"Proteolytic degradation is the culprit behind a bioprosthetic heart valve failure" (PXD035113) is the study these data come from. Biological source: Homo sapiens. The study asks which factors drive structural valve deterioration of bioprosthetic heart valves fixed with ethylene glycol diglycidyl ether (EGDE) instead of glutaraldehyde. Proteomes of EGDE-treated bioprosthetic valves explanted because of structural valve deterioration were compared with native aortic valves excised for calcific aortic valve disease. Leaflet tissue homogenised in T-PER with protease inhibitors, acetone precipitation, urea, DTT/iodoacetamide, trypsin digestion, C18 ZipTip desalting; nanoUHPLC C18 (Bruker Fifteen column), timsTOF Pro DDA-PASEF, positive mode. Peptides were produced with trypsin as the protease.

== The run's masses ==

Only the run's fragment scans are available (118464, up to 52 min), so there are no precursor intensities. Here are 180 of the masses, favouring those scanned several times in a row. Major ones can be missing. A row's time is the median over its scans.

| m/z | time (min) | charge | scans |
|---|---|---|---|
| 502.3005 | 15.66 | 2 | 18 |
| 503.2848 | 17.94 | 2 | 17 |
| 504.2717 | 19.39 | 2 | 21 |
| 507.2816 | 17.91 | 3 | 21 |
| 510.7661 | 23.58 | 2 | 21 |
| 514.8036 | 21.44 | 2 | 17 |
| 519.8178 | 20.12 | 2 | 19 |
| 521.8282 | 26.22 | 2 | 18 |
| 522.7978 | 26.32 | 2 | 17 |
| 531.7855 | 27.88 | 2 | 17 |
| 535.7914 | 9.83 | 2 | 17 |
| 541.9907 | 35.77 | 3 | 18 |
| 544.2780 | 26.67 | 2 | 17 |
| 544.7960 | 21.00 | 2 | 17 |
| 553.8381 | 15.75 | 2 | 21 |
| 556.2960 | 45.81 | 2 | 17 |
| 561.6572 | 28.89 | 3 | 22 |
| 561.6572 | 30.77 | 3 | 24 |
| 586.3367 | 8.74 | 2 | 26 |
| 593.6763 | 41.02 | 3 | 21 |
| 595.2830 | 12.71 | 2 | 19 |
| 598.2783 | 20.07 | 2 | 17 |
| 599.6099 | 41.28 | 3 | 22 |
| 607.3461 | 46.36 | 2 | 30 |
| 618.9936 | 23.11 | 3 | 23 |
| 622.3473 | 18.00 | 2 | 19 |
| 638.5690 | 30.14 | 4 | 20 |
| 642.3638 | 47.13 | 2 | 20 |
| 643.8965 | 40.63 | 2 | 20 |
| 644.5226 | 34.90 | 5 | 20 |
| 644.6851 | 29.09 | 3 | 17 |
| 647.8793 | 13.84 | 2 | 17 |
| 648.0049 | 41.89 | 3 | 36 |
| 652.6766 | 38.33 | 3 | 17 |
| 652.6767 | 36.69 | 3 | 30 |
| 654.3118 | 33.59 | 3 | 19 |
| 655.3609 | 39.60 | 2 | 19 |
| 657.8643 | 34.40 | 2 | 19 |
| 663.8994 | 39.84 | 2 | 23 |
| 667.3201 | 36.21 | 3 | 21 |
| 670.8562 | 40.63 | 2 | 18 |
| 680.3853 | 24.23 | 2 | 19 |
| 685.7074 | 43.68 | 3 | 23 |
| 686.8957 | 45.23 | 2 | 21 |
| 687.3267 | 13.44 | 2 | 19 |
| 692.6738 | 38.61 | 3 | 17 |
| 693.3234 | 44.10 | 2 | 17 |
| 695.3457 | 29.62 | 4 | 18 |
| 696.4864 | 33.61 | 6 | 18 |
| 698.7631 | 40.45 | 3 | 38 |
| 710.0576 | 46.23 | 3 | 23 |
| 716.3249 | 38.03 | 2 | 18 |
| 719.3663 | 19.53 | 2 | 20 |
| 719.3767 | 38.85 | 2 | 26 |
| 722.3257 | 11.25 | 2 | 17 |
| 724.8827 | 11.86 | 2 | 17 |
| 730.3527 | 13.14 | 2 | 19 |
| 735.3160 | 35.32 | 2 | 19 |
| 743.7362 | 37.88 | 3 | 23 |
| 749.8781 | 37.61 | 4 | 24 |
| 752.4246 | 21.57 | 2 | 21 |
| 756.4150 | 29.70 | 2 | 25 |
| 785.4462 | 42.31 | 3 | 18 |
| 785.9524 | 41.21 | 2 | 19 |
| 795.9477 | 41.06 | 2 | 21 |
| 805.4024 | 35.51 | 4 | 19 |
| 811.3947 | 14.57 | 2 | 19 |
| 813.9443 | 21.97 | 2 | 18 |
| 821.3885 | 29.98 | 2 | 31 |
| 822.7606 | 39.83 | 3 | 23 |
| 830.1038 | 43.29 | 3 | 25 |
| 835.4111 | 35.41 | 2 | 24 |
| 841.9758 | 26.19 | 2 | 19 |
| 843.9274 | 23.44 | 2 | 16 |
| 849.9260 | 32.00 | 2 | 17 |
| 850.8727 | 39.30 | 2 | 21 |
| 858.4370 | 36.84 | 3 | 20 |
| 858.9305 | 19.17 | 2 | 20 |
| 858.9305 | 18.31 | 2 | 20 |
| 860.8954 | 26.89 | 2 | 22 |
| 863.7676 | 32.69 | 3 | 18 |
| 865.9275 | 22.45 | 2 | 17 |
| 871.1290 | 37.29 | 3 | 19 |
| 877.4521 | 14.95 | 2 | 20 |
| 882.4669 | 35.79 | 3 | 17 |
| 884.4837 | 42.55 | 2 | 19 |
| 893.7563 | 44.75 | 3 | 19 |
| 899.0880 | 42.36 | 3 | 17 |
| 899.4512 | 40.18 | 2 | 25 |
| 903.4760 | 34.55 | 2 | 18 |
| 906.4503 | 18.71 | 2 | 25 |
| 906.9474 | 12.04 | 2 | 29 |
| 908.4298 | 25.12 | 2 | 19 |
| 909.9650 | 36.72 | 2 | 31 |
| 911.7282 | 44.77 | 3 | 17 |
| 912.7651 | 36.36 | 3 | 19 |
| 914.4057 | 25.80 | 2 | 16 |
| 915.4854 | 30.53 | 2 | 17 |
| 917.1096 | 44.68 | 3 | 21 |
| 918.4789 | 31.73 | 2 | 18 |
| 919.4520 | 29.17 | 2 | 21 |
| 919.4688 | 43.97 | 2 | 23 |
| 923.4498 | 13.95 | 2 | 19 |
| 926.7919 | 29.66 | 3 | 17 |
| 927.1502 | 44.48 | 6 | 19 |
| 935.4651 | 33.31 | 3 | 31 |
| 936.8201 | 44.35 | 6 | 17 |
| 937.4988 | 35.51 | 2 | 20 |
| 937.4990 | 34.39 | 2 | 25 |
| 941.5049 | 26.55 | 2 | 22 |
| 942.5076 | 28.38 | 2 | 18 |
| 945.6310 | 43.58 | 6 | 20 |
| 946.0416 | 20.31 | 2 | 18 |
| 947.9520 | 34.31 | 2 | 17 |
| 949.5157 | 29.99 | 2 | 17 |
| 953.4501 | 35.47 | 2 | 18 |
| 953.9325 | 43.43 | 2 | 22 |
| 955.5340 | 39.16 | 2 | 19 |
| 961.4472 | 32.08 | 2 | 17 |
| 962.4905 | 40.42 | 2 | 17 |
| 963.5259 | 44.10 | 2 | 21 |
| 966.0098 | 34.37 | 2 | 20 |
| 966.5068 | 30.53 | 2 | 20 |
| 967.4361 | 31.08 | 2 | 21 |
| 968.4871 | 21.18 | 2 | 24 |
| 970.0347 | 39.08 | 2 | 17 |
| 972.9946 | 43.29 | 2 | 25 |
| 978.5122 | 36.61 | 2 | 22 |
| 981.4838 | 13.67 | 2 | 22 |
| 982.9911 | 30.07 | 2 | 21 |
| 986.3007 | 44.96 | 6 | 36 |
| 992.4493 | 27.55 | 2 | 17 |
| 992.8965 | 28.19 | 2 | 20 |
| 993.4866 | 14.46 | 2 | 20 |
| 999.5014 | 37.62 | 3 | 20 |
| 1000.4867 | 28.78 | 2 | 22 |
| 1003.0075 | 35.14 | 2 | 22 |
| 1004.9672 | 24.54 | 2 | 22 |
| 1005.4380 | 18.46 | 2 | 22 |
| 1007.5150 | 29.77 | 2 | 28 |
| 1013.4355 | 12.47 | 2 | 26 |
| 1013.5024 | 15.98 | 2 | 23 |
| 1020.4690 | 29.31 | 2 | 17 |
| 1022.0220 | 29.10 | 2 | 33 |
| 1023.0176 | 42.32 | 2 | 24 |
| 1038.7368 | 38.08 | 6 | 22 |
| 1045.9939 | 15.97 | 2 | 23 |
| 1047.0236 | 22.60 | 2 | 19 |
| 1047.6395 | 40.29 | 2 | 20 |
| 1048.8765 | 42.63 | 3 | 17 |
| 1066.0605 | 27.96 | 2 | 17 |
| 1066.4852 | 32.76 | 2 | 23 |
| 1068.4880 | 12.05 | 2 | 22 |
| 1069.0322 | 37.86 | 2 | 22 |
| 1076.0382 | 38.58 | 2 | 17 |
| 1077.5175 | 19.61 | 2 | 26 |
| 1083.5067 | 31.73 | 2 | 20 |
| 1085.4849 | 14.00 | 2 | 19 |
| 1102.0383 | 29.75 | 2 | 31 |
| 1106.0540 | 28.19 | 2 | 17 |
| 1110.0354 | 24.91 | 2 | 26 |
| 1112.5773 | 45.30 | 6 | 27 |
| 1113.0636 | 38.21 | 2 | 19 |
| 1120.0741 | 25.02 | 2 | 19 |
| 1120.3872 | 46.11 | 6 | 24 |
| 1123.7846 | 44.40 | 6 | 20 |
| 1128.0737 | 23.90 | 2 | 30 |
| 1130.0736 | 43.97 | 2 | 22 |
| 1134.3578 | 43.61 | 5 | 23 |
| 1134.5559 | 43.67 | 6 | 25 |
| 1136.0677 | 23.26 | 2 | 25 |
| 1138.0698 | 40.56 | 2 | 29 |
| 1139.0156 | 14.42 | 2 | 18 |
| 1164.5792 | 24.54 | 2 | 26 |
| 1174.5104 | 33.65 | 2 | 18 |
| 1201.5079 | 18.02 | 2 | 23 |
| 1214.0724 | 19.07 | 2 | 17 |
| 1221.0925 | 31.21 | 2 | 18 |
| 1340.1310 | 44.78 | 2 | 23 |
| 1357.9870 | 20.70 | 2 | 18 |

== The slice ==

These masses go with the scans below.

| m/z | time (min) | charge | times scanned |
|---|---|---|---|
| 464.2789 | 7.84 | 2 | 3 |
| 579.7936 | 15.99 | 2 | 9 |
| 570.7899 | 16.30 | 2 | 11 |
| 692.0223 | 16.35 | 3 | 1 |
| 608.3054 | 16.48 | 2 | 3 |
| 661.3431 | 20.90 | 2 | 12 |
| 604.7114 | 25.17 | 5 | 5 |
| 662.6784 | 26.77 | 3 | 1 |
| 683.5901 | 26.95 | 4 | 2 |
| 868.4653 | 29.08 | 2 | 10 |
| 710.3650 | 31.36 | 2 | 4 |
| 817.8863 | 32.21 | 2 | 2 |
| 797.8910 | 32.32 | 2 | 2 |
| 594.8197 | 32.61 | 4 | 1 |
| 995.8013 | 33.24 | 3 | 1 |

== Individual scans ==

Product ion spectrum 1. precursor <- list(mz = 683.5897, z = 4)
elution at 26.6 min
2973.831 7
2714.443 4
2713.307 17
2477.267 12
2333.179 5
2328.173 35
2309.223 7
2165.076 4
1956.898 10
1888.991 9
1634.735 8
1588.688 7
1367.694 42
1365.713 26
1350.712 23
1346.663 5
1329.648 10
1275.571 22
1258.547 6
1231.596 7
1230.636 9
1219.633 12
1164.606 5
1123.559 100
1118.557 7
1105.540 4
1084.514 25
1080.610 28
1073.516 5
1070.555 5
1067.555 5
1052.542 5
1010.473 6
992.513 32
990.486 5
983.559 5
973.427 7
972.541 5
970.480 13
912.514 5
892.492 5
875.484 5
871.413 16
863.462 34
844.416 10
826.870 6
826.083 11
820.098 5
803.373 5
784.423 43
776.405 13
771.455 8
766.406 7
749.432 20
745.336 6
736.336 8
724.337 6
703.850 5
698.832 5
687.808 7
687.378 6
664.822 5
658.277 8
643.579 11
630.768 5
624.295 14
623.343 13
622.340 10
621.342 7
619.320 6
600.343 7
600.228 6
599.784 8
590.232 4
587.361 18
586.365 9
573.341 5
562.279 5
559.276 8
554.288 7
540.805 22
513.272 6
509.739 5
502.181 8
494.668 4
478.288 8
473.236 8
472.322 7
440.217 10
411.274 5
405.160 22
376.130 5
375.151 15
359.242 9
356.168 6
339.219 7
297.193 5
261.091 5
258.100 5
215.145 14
Assignment: C[Carbamidomethyl]PFPSRPDNGFVNYPAKPTLYYK
Confidence in the match: 99%
Alternative assignments: none in contention
Peak annotations:
- int PAK, 297.193
- b_3, 405.160
- int LYY, 440.217
- y_3, 473.236
- y_9(2+), 540.805
- y_14(3+), 554.288
- y_21(4+), 619.320
- y_10(2+), 622.340
- y_22(4+), 643.579
- y_5, 687.378
- b_12(2+), 687.808
- b_13-NH3(2+), 736.336
- b_6, 745.336
- y_6-H2O, 766.406
- y_20(3+), 776.405
- y_6, 784.423
- y_7, 912.514
- y_8, 983.559
- b_19(2+), 1073.516
- y_9, 1080.610
- b_11-NH3, 1258.547
- b_11, 1275.571
- b_14-NH3, 1634.735
Probably co-isolated: EIMENYNIALR (2+, m/z 683.35): y_3 359.242, y_4 472.322, y_5 586.365, y_6 749.432, y_8 992.513, y_9 1123.559

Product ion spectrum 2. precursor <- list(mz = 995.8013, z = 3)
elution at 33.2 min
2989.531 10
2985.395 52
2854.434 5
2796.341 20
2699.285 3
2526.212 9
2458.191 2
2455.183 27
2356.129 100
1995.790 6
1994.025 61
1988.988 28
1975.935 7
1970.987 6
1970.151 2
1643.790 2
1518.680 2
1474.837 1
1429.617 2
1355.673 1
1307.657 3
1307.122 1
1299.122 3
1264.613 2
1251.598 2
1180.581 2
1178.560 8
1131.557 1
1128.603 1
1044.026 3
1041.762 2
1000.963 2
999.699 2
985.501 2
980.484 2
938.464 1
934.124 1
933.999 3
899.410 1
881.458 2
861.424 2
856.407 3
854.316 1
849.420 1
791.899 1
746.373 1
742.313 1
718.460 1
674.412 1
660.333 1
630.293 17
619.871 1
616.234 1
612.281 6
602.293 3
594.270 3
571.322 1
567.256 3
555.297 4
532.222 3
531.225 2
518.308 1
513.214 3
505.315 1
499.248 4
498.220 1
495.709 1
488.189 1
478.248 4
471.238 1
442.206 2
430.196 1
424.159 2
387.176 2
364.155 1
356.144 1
Assignment: MGPSSAVPGDSMQLAITGGNEEGFFTTRK
Confidence in the match: 90%
Alternative assignments: none in contention
Peak annotations:
- y_4, 505.315
- b_6-H2O, 513.214
- b_6, 531.225
- b_7-H2O, 612.281
- b_7, 630.293
- b_10, 899.410
- y_8, 985.501
- y_19(2+), 1044.026
- y_22(2+), 1178.560
- y_25(2+), 1307.122
- b_15, 1429.617
- b_17, 1643.790
- y_22, 2356.129
- y_23, 2455.183
- y_24, 2526.212

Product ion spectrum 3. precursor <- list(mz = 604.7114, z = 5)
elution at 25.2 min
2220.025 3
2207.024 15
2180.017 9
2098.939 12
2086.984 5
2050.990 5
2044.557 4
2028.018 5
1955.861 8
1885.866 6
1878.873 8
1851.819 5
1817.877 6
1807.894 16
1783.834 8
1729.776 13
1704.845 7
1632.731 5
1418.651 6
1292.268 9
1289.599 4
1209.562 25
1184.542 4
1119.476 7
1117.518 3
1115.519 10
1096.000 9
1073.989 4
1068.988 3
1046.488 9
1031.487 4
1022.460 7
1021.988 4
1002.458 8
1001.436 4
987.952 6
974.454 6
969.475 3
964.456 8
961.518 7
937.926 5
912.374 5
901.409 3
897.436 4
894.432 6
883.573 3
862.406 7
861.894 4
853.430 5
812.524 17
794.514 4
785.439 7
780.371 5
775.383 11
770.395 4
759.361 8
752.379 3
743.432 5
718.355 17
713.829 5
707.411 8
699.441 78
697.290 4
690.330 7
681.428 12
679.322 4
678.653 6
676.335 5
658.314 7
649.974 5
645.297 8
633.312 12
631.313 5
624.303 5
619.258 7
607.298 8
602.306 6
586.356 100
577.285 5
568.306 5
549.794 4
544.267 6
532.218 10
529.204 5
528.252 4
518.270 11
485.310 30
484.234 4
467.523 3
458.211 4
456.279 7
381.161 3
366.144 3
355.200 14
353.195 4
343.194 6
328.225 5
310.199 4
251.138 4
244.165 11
Assignment: FSYSSGHVHLSSENKFQNSAILTIQPK
Confidence in the match: 90%
Alternative assignments: none in contention
Peak annotations:
- y_2, 244.165
- int ILT, 328.225
- y_3-NH3, 355.200
- int LTIQ, 456.279
- y_4, 485.310
- int NKFQ, 518.270
- y_5, 586.356
- b_12(2+), 645.297
- y_6-H2O, 681.428
- y_6, 699.441
- y_7-H2O, 794.514
- y_7, 812.524
- y_8, 883.573
- a_9, 974.454
- b_9, 1002.458
- b_19(2+), 1068.988
- b_20-NH3(2+), 1096.000
- b_10, 1115.519
- b_11-H2O, 1184.542
- b_12, 1289.599
- b_13, 1418.651

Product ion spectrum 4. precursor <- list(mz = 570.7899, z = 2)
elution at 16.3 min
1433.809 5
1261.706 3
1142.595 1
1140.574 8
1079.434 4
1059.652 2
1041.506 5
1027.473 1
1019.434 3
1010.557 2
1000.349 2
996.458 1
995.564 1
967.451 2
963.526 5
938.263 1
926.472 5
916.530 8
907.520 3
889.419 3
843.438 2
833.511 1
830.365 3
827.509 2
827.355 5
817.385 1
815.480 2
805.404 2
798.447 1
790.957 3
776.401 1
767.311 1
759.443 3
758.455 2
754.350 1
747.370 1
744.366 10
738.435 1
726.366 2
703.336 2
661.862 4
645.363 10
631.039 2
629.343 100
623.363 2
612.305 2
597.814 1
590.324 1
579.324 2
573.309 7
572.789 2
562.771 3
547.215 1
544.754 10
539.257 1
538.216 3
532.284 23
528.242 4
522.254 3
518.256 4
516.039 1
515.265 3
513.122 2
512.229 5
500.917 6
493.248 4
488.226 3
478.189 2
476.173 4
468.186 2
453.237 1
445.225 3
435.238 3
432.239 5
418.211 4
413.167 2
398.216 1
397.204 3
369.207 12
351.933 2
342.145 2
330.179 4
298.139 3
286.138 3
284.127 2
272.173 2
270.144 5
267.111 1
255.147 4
Assignment: VDT[Dehydrated]VDPPYPR
Confidence in the match: 85%
Alternative assignments: VD[Dehydrated]TVDPPYPR - 5%
Same sequence; the site is what is uncertain.
Peak annotations, assuming the first:
- y_2-NH3, 255.147
- a_3, 270.144
- y_2, 272.173
- b_3, 298.139
- b_4, 397.204
- int DT[Dehydrated]VD, 413.167
- y_3-NH3, 418.211
- y_3, 435.238
- b_5, 512.229
- y_4-NH3, 515.265
- y_4, 532.284
- y_5-NH3, 612.305
- y_5, 629.343
- y_6-H2O, 726.366
- y_6, 744.366
- y_7, 843.438
- y_8, 926.472
- y_9, 1041.506
- precursor, 1140.574

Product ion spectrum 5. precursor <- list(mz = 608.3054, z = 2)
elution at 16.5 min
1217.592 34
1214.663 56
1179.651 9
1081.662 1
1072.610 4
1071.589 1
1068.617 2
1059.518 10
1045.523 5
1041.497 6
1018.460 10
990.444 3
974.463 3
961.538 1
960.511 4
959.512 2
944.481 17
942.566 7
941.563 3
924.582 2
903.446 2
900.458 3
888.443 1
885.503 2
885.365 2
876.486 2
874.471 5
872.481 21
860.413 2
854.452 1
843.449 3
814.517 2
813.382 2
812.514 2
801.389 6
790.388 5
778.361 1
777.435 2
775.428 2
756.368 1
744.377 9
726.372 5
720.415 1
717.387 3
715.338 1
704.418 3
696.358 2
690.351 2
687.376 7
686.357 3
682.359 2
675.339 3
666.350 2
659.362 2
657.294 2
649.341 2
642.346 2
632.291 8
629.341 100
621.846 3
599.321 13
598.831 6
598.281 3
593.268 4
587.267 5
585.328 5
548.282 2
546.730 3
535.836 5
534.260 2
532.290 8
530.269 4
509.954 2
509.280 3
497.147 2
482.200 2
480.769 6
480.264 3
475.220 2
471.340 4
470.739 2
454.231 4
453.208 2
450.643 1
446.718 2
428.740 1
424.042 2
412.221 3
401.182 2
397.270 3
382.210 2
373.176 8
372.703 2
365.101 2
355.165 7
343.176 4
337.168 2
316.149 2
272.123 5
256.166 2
Compared with scan 4, this peptide measures about 75.03 Da heavier. Recurring here: scan 4's y_4, y_5, y_6 and y_7. Moved by the same mass: scan 4's b_3 to 373.176, b_5 to 587.267.
Assignment: [Carbamidomethyl]-VDTVDPPYPR
Confidence in the match: 85%
Alternative assignments: none in contention
Peak annotations:
- b_2, 272.123
- b_3-H2O, 355.165
- b_3, 373.176
- b_4-H2O, 454.231
- y_9(2+), 530.269
- y_4, 532.290
- b_5, 587.267
- y_5, 629.341
- y_6-H2O, 726.372
- y_6, 744.377
- y_7, 843.449
- y_8, 944.481
- b_9, 1041.497
- y_9, 1059.518

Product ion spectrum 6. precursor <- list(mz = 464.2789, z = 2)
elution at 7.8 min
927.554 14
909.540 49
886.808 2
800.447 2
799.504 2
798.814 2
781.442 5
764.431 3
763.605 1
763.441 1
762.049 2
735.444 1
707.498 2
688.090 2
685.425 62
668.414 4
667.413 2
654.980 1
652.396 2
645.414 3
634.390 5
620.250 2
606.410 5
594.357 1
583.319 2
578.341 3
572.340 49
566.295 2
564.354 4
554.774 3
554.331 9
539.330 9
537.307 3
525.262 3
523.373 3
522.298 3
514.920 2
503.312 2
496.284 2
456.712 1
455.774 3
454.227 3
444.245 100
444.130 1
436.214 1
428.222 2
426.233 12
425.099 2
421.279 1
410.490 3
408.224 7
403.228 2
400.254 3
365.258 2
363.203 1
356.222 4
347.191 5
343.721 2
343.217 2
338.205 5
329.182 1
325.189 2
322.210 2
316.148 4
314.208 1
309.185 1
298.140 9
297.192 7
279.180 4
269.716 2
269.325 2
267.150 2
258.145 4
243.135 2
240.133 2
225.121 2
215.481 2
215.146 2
Assignment: EIIKPAEK
Confidence in the match: 99%
Alternative assignments: none in contention
Peak annotations:
- b_2-H2O, 225.121
- b_2, 243.135
- y_2-H2O, 258.145
- int KPA, 297.192
- int PAE, 298.140
- y_3-H2O, 329.182
- b_3-H2O, 338.205
- y_6(2+), 343.217
- y_3, 347.191
- b_3, 356.222
- y_4-H2O, 426.233
- y_4, 444.245
- precursor-NH3(2+), 455.774
- y_5-H2O, 554.331
- y_5, 572.340
- b_6-H2O, 634.390
- b_6, 652.396
- y_6-H2O, 667.413
- y_6, 685.425
- b_7-H2O, 763.441
- b_7-NH3, 764.431
- b_7, 781.442
- precursor, 927.554

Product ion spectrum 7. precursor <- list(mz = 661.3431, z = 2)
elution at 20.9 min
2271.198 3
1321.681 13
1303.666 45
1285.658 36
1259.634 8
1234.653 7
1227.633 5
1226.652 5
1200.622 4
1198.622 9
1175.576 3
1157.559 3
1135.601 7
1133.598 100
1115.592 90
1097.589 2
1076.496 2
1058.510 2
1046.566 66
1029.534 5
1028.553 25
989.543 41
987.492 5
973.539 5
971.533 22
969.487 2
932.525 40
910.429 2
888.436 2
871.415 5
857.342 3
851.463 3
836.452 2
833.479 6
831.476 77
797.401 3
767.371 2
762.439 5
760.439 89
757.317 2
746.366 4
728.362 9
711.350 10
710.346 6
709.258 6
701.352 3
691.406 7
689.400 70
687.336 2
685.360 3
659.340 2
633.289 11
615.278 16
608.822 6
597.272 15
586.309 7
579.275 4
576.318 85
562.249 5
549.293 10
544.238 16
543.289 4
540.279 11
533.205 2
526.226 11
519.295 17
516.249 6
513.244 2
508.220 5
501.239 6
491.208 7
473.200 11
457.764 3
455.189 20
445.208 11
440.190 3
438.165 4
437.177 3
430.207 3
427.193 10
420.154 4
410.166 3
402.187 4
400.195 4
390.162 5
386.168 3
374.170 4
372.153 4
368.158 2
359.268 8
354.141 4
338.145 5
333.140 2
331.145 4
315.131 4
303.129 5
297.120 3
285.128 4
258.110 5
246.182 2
Assignment: STSGGTAALGC[Carbamidomethyl]LVK
Confidence in the match: 99%
Alternative assignments: none in contention
Peak annotations:
- y_2, 246.182
- b_3-H2O, 258.110
- int TSGG, 303.129
- b_4-H2O, 315.131
- int LGC[Carbamidomethyl], 331.145
- b_4, 333.140
- y_3, 359.268
- b_5-H2O, 372.153
- b_5, 390.162
- y_9-H2O(2+), 457.764
- b_6-H2O, 473.200
- b_6, 491.208
- y_4, 519.295
- b_7-H2O, 544.238
- b_7, 562.249
- y_5, 576.318
- y_13-H2O(2+), 608.822
- b_8-H2O, 615.278
- b_8, 633.289
- y_6, 689.400
- b_9-H2O, 728.362
- b_9, 746.366
- y_7, 760.439
- y_8, 831.476
- y_9, 932.525
- y_10-H2O, 971.533
- y_10, 989.543
- y_11-H2O, 1028.553
- y_11-NH3, 1029.534
- y_11, 1046.566
- b_12, 1076.496
- y_12-H2O, 1115.592
- y_12, 1133.598
- b_13-H2O, 1157.559
- b_13, 1175.576
- y_13, 1234.653
- precursor, 1321.681

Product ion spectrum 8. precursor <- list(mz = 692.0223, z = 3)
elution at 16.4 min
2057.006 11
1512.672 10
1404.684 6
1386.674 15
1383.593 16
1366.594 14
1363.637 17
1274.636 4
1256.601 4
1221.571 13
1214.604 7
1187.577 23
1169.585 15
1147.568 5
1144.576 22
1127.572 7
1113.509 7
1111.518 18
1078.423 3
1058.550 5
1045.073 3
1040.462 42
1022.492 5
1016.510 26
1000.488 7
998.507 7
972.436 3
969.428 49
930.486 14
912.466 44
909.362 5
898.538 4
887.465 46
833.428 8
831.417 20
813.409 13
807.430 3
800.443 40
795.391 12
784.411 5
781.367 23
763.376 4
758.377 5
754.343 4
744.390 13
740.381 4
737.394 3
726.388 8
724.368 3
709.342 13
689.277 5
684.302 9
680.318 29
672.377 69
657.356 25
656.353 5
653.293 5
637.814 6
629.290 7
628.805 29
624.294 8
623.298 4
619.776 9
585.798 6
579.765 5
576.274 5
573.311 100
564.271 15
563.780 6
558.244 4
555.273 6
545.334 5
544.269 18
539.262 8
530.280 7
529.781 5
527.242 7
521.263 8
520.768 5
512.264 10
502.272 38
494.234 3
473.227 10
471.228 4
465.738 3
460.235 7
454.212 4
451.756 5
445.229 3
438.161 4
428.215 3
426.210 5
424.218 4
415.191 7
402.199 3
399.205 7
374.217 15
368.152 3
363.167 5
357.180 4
Assignment: TAK[Carbamidomethyl]DALSSVQESQVAQQAR
Confidence in the match: 35%
Alternative assignments: [Carbamidomethyl]-TAKDALSSVQESQVAQQAR - 15%; TAKD[Carbamidomethyl]ALSSVQESQVAQQAR - 15%
Same sequence; the site is what is uncertain.
Peak annotations, assuming the first:
- y_3, 374.217
- int SSVQ, 402.199
- b_4, 473.227
- y_4, 502.272
- b_10-H2O(2+), 520.768
- b_10-NH3(2+), 521.263
- b_5-NH3, 527.242
- b_10(2+), 529.781
- b_5, 544.269
- y_10-H2O(2+), 563.780
- y_10-NH3(2+), 564.271
- y_5, 573.311
- b_12-H2O(2+), 628.805
- b_12-NH3(2+), 629.290
- b_12(2+), 637.814
- b_6, 657.356
- y_6, 672.377
- y_13(2+), 709.342
- b_7-H2O, 726.388
- b_7, 744.390
- y_7, 800.443
- b_8-H2O, 813.409
- b_8, 831.417
- y_8, 887.465
- b_9-H2O, 912.466
- b_9, 930.486
- y_9-H2O, 998.507
- y_9, 1016.510
- b_10, 1058.550
- y_10, 1144.576
- b_11-H2O, 1169.585
- b_11, 1187.577
- b_12-H2O, 1256.601
- b_12, 1274.636

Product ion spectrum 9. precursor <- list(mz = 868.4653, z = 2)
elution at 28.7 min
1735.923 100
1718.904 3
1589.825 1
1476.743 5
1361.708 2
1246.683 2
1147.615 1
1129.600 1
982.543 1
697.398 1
Assignment: NRDVVLTTTFVDDIK
Confidence in the match: 90%
Alternative assignments: none in contention
Peak annotations:
- b_6, 697.398
- b_9-H2O, 982.543
- b_10-H2O, 1129.600
- b_10, 1147.615
- b_11, 1246.683
- b_12, 1361.708
- b_13, 1476.743
- b_14, 1589.825
- precursor, 1735.923

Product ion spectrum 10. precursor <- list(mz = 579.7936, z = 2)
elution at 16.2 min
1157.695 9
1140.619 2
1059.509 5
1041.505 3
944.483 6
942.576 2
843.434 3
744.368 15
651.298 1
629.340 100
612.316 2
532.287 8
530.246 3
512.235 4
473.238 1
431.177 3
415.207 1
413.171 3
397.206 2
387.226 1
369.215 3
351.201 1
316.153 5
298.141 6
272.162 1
Against scan 5, the neutral mass is about 57.02 Da lighter. The peaks in common include scan 5's y_4, y_5, y_6, y_7, y_8 and y_9. Shifted by that mass: scan 5's b_3 to 316.153, b_5 to 530.246.
Assignment: VDTVDPPYPR
Confidence in the match: 99%
Alternative assignments: none in contention
Peak annotations:
- b_3-H2O, 298.141
- b_3, 316.153
- b_4-H2O, 397.206
- int DTVD, 431.177
- b_5-H2O, 512.235
- b_5, 530.246
- y_4, 532.287
- y_5-NH3, 612.316
- y_5, 629.340
- y_6, 744.368
- y_7, 843.434
- y_8, 944.483
- y_9-H2O, 1041.505
- y_9, 1059.509

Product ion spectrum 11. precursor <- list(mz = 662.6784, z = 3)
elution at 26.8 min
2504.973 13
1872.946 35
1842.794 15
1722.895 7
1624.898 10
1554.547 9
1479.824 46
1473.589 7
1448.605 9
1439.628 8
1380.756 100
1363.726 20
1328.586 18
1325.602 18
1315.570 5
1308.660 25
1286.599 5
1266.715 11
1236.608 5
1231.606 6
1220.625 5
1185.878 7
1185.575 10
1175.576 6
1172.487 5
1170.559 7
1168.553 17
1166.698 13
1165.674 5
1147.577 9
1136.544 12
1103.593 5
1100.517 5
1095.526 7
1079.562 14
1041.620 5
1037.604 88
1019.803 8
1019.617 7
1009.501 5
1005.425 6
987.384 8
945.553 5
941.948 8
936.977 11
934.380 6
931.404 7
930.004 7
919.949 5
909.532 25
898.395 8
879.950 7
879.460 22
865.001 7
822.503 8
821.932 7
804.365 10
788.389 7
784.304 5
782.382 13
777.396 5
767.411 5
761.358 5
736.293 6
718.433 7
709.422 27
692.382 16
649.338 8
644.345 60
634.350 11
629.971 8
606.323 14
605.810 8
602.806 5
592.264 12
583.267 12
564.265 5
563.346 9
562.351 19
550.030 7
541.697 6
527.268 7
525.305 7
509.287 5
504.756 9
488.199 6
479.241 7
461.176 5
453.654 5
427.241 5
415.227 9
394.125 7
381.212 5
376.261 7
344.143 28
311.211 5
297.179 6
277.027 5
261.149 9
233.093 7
Assignment: LDDYVNTQGASLFSVTKK
Confidence in the match: 99%
Alternative assignments: none in contention
Peak annotations:
- b_3, 344.143
- y_3, 376.261
- int DDY, 394.125
- y_5, 562.351
- y_6, 709.422
- y_15(2+), 821.932
- y_7, 822.503
- y_16(2+), 879.460
- y_8, 909.532
- b_8-H2O, 931.404
- y_17(2+), 936.977
- y_10, 1037.604
- y_11, 1165.674
- y_12, 1266.715
- y_13-NH3, 1363.726
- y_13, 1380.756
- y_14, 1479.824
- y_15-H2O, 1624.898
- y_17, 1872.946

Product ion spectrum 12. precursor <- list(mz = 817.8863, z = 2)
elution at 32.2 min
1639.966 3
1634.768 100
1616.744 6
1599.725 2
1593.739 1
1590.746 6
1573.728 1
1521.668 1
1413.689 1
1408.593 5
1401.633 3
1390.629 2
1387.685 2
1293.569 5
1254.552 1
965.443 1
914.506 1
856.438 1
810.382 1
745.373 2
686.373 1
Assignment: LLDNWDSVTSTFSK + a sodium ion in place of a proton (+21.982 Da) (site open)
Confidence in the match: 40%
Alternative assignments: none in contention
Peak annotations:
- y_8, 856.438
- b_8, 965.443
- b_11, 1254.552
- y_11, 1293.569
- b_12, 1401.633
- y_12, 1408.593
- y_13, 1521.668
- precursor, 1634.768

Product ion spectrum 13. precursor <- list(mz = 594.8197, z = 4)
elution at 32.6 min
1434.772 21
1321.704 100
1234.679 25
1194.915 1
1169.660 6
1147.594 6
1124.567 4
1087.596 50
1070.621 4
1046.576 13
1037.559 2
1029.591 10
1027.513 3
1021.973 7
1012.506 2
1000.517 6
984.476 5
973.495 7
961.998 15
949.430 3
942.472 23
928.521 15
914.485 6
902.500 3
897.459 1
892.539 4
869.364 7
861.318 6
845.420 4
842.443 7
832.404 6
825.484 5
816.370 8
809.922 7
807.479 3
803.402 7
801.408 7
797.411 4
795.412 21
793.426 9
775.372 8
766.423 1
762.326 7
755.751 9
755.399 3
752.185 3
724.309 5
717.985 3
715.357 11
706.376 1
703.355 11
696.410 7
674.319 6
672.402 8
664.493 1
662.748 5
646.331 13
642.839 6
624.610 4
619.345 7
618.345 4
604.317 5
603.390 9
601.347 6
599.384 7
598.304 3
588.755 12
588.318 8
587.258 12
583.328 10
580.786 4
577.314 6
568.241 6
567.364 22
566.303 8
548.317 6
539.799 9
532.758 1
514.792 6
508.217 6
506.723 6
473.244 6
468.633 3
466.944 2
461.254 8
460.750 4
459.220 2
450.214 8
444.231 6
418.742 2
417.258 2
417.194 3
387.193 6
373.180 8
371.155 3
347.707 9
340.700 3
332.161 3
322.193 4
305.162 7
Assignment: LANRQPDFISFGLVGGRPEFR
Confidence in the match: 85%
Alternative assignments: none in contention
Peak annotations:
- y_2-NH3, 305.162
- y_2, 322.193
- b_6(2+), 340.700
- int PDFI, 473.244
- y_15(3+), 566.303
- b_5, 583.328
- b_7, 795.412
- y_7-NH3, 801.408
- y_16(2+), 897.459
- a_8, 914.485
- b_8, 942.472
- b_9-H2O, 1037.559
- y_10, 1087.596
- b_10-H2O, 1124.567
- y_11, 1234.679
- y_12, 1321.704
- y_13, 1434.772

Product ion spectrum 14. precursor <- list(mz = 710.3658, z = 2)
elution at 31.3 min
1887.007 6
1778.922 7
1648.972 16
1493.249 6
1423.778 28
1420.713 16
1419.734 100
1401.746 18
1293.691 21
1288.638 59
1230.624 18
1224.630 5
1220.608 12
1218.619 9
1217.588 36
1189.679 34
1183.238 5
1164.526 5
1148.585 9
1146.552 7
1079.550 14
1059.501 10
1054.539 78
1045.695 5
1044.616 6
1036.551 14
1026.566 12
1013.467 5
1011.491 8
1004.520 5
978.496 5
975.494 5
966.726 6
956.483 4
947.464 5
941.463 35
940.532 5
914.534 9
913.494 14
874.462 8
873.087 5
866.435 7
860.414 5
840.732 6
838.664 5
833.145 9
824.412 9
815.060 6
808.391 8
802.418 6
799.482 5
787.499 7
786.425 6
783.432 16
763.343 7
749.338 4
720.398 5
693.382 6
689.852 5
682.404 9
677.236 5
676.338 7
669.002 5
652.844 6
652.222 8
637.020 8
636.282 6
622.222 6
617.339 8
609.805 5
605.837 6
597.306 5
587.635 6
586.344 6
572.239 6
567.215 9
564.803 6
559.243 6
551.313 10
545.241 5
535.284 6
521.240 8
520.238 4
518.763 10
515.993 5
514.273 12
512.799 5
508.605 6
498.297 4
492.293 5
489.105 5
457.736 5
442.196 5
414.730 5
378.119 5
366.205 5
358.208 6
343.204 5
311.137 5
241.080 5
Assignment: DDFKGLQHLYAL
Confidence in the match: 98%
Alternative assignments: none in contention
Peak annotations:
- y_3, 366.205
- int LQHL, 492.293
- b_9-H2O(2+), 518.763
- b_5-H2O, 545.241
- y_11(2+), 652.844
- b_6, 676.338
- b_8, 941.463
- b_9, 1054.539
- y_10, 1189.679
- b_10, 1217.588
- b_11, 1288.638
- precursor, 1419.734

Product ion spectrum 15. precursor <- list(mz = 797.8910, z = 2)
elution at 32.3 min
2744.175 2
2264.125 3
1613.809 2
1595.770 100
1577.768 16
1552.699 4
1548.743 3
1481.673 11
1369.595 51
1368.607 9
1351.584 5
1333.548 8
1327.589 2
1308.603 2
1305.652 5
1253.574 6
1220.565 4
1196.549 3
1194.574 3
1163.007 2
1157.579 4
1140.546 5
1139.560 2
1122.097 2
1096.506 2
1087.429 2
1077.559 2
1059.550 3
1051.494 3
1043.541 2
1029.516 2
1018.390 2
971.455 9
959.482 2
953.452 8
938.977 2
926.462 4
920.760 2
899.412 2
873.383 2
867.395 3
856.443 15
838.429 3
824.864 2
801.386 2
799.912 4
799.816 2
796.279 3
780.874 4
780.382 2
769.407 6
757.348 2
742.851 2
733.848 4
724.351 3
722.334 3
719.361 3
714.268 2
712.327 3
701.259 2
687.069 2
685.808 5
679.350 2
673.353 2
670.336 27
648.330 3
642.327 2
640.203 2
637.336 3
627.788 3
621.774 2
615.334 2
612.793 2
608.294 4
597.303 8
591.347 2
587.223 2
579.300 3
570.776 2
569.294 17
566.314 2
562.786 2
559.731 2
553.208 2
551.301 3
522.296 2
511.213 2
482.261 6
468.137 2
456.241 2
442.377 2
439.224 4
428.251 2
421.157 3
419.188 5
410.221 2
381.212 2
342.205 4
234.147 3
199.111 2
Assignment: LLDNWD[Dehydrated]SVTSTFSK
Confidence in the match: 75%
Alternative assignments: LLDNWDS[Dehydrated]VTSTFSK - 15%
Same sequence; the site is what is uncertain.
Peak annotations, assuming the first:
- y_2, 234.147
- b_3, 342.205
- y_3, 381.212
- a_4, 428.251
- b_4-NH3, 439.224
- b_4, 456.241
- y_4, 482.261
- y_5, 569.294
- b_5, 642.327
- y_6, 670.336
- y_7, 769.407
- y_8-H2O, 838.429
- y_8, 856.443
- y_9, 953.452
- b_10-NH3, 1096.506
- b_11-H2O, 1196.549
- y_11, 1253.574
- y_12-NH3, 1351.584
- y_12, 1368.607
- y_13, 1481.673

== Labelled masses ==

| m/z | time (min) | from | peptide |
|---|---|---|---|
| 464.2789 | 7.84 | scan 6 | EIIKPAEK |
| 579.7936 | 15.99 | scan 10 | VDTVDPPYPR |
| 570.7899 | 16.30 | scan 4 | VDT[Dehydrated]VDPPYPR (site uncertain) |
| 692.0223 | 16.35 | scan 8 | TAK[Carbamidomethyl]DALSSVQESQVAQQAR (only a guess) |
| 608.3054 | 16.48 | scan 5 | [Carbamidomethyl]-VDTVDPPYPR |
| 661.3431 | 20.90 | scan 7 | STSGGTAALGC[Carbamidomethyl]LVK |
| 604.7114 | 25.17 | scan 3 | FSYSSGHVHLSSENKFQNSAILTIQPK |
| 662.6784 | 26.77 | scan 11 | LDDYVNTQGASLFSVTKK |
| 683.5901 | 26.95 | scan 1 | C[Carbamidomethyl]PFPSRPDNGFVNYPAKPTLYYK |
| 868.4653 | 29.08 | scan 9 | NRDVVLTTTFVDDIK |
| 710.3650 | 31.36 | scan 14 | DDFKGLQHLYAL |
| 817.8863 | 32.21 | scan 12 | LLDNWDSVTSTFSK plus a sodium ion in place of a proton (+21.982 Da), site not determined (only a guess) |
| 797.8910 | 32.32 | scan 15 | LLDNWD[Dehydrated]SVTSTFSK (site uncertain) |
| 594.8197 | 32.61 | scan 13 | LANRQPDFISFGLVGGRPEFR |
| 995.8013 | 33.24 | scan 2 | MGPSSAVPGDSMQLAITGGNEEGFFTTRK |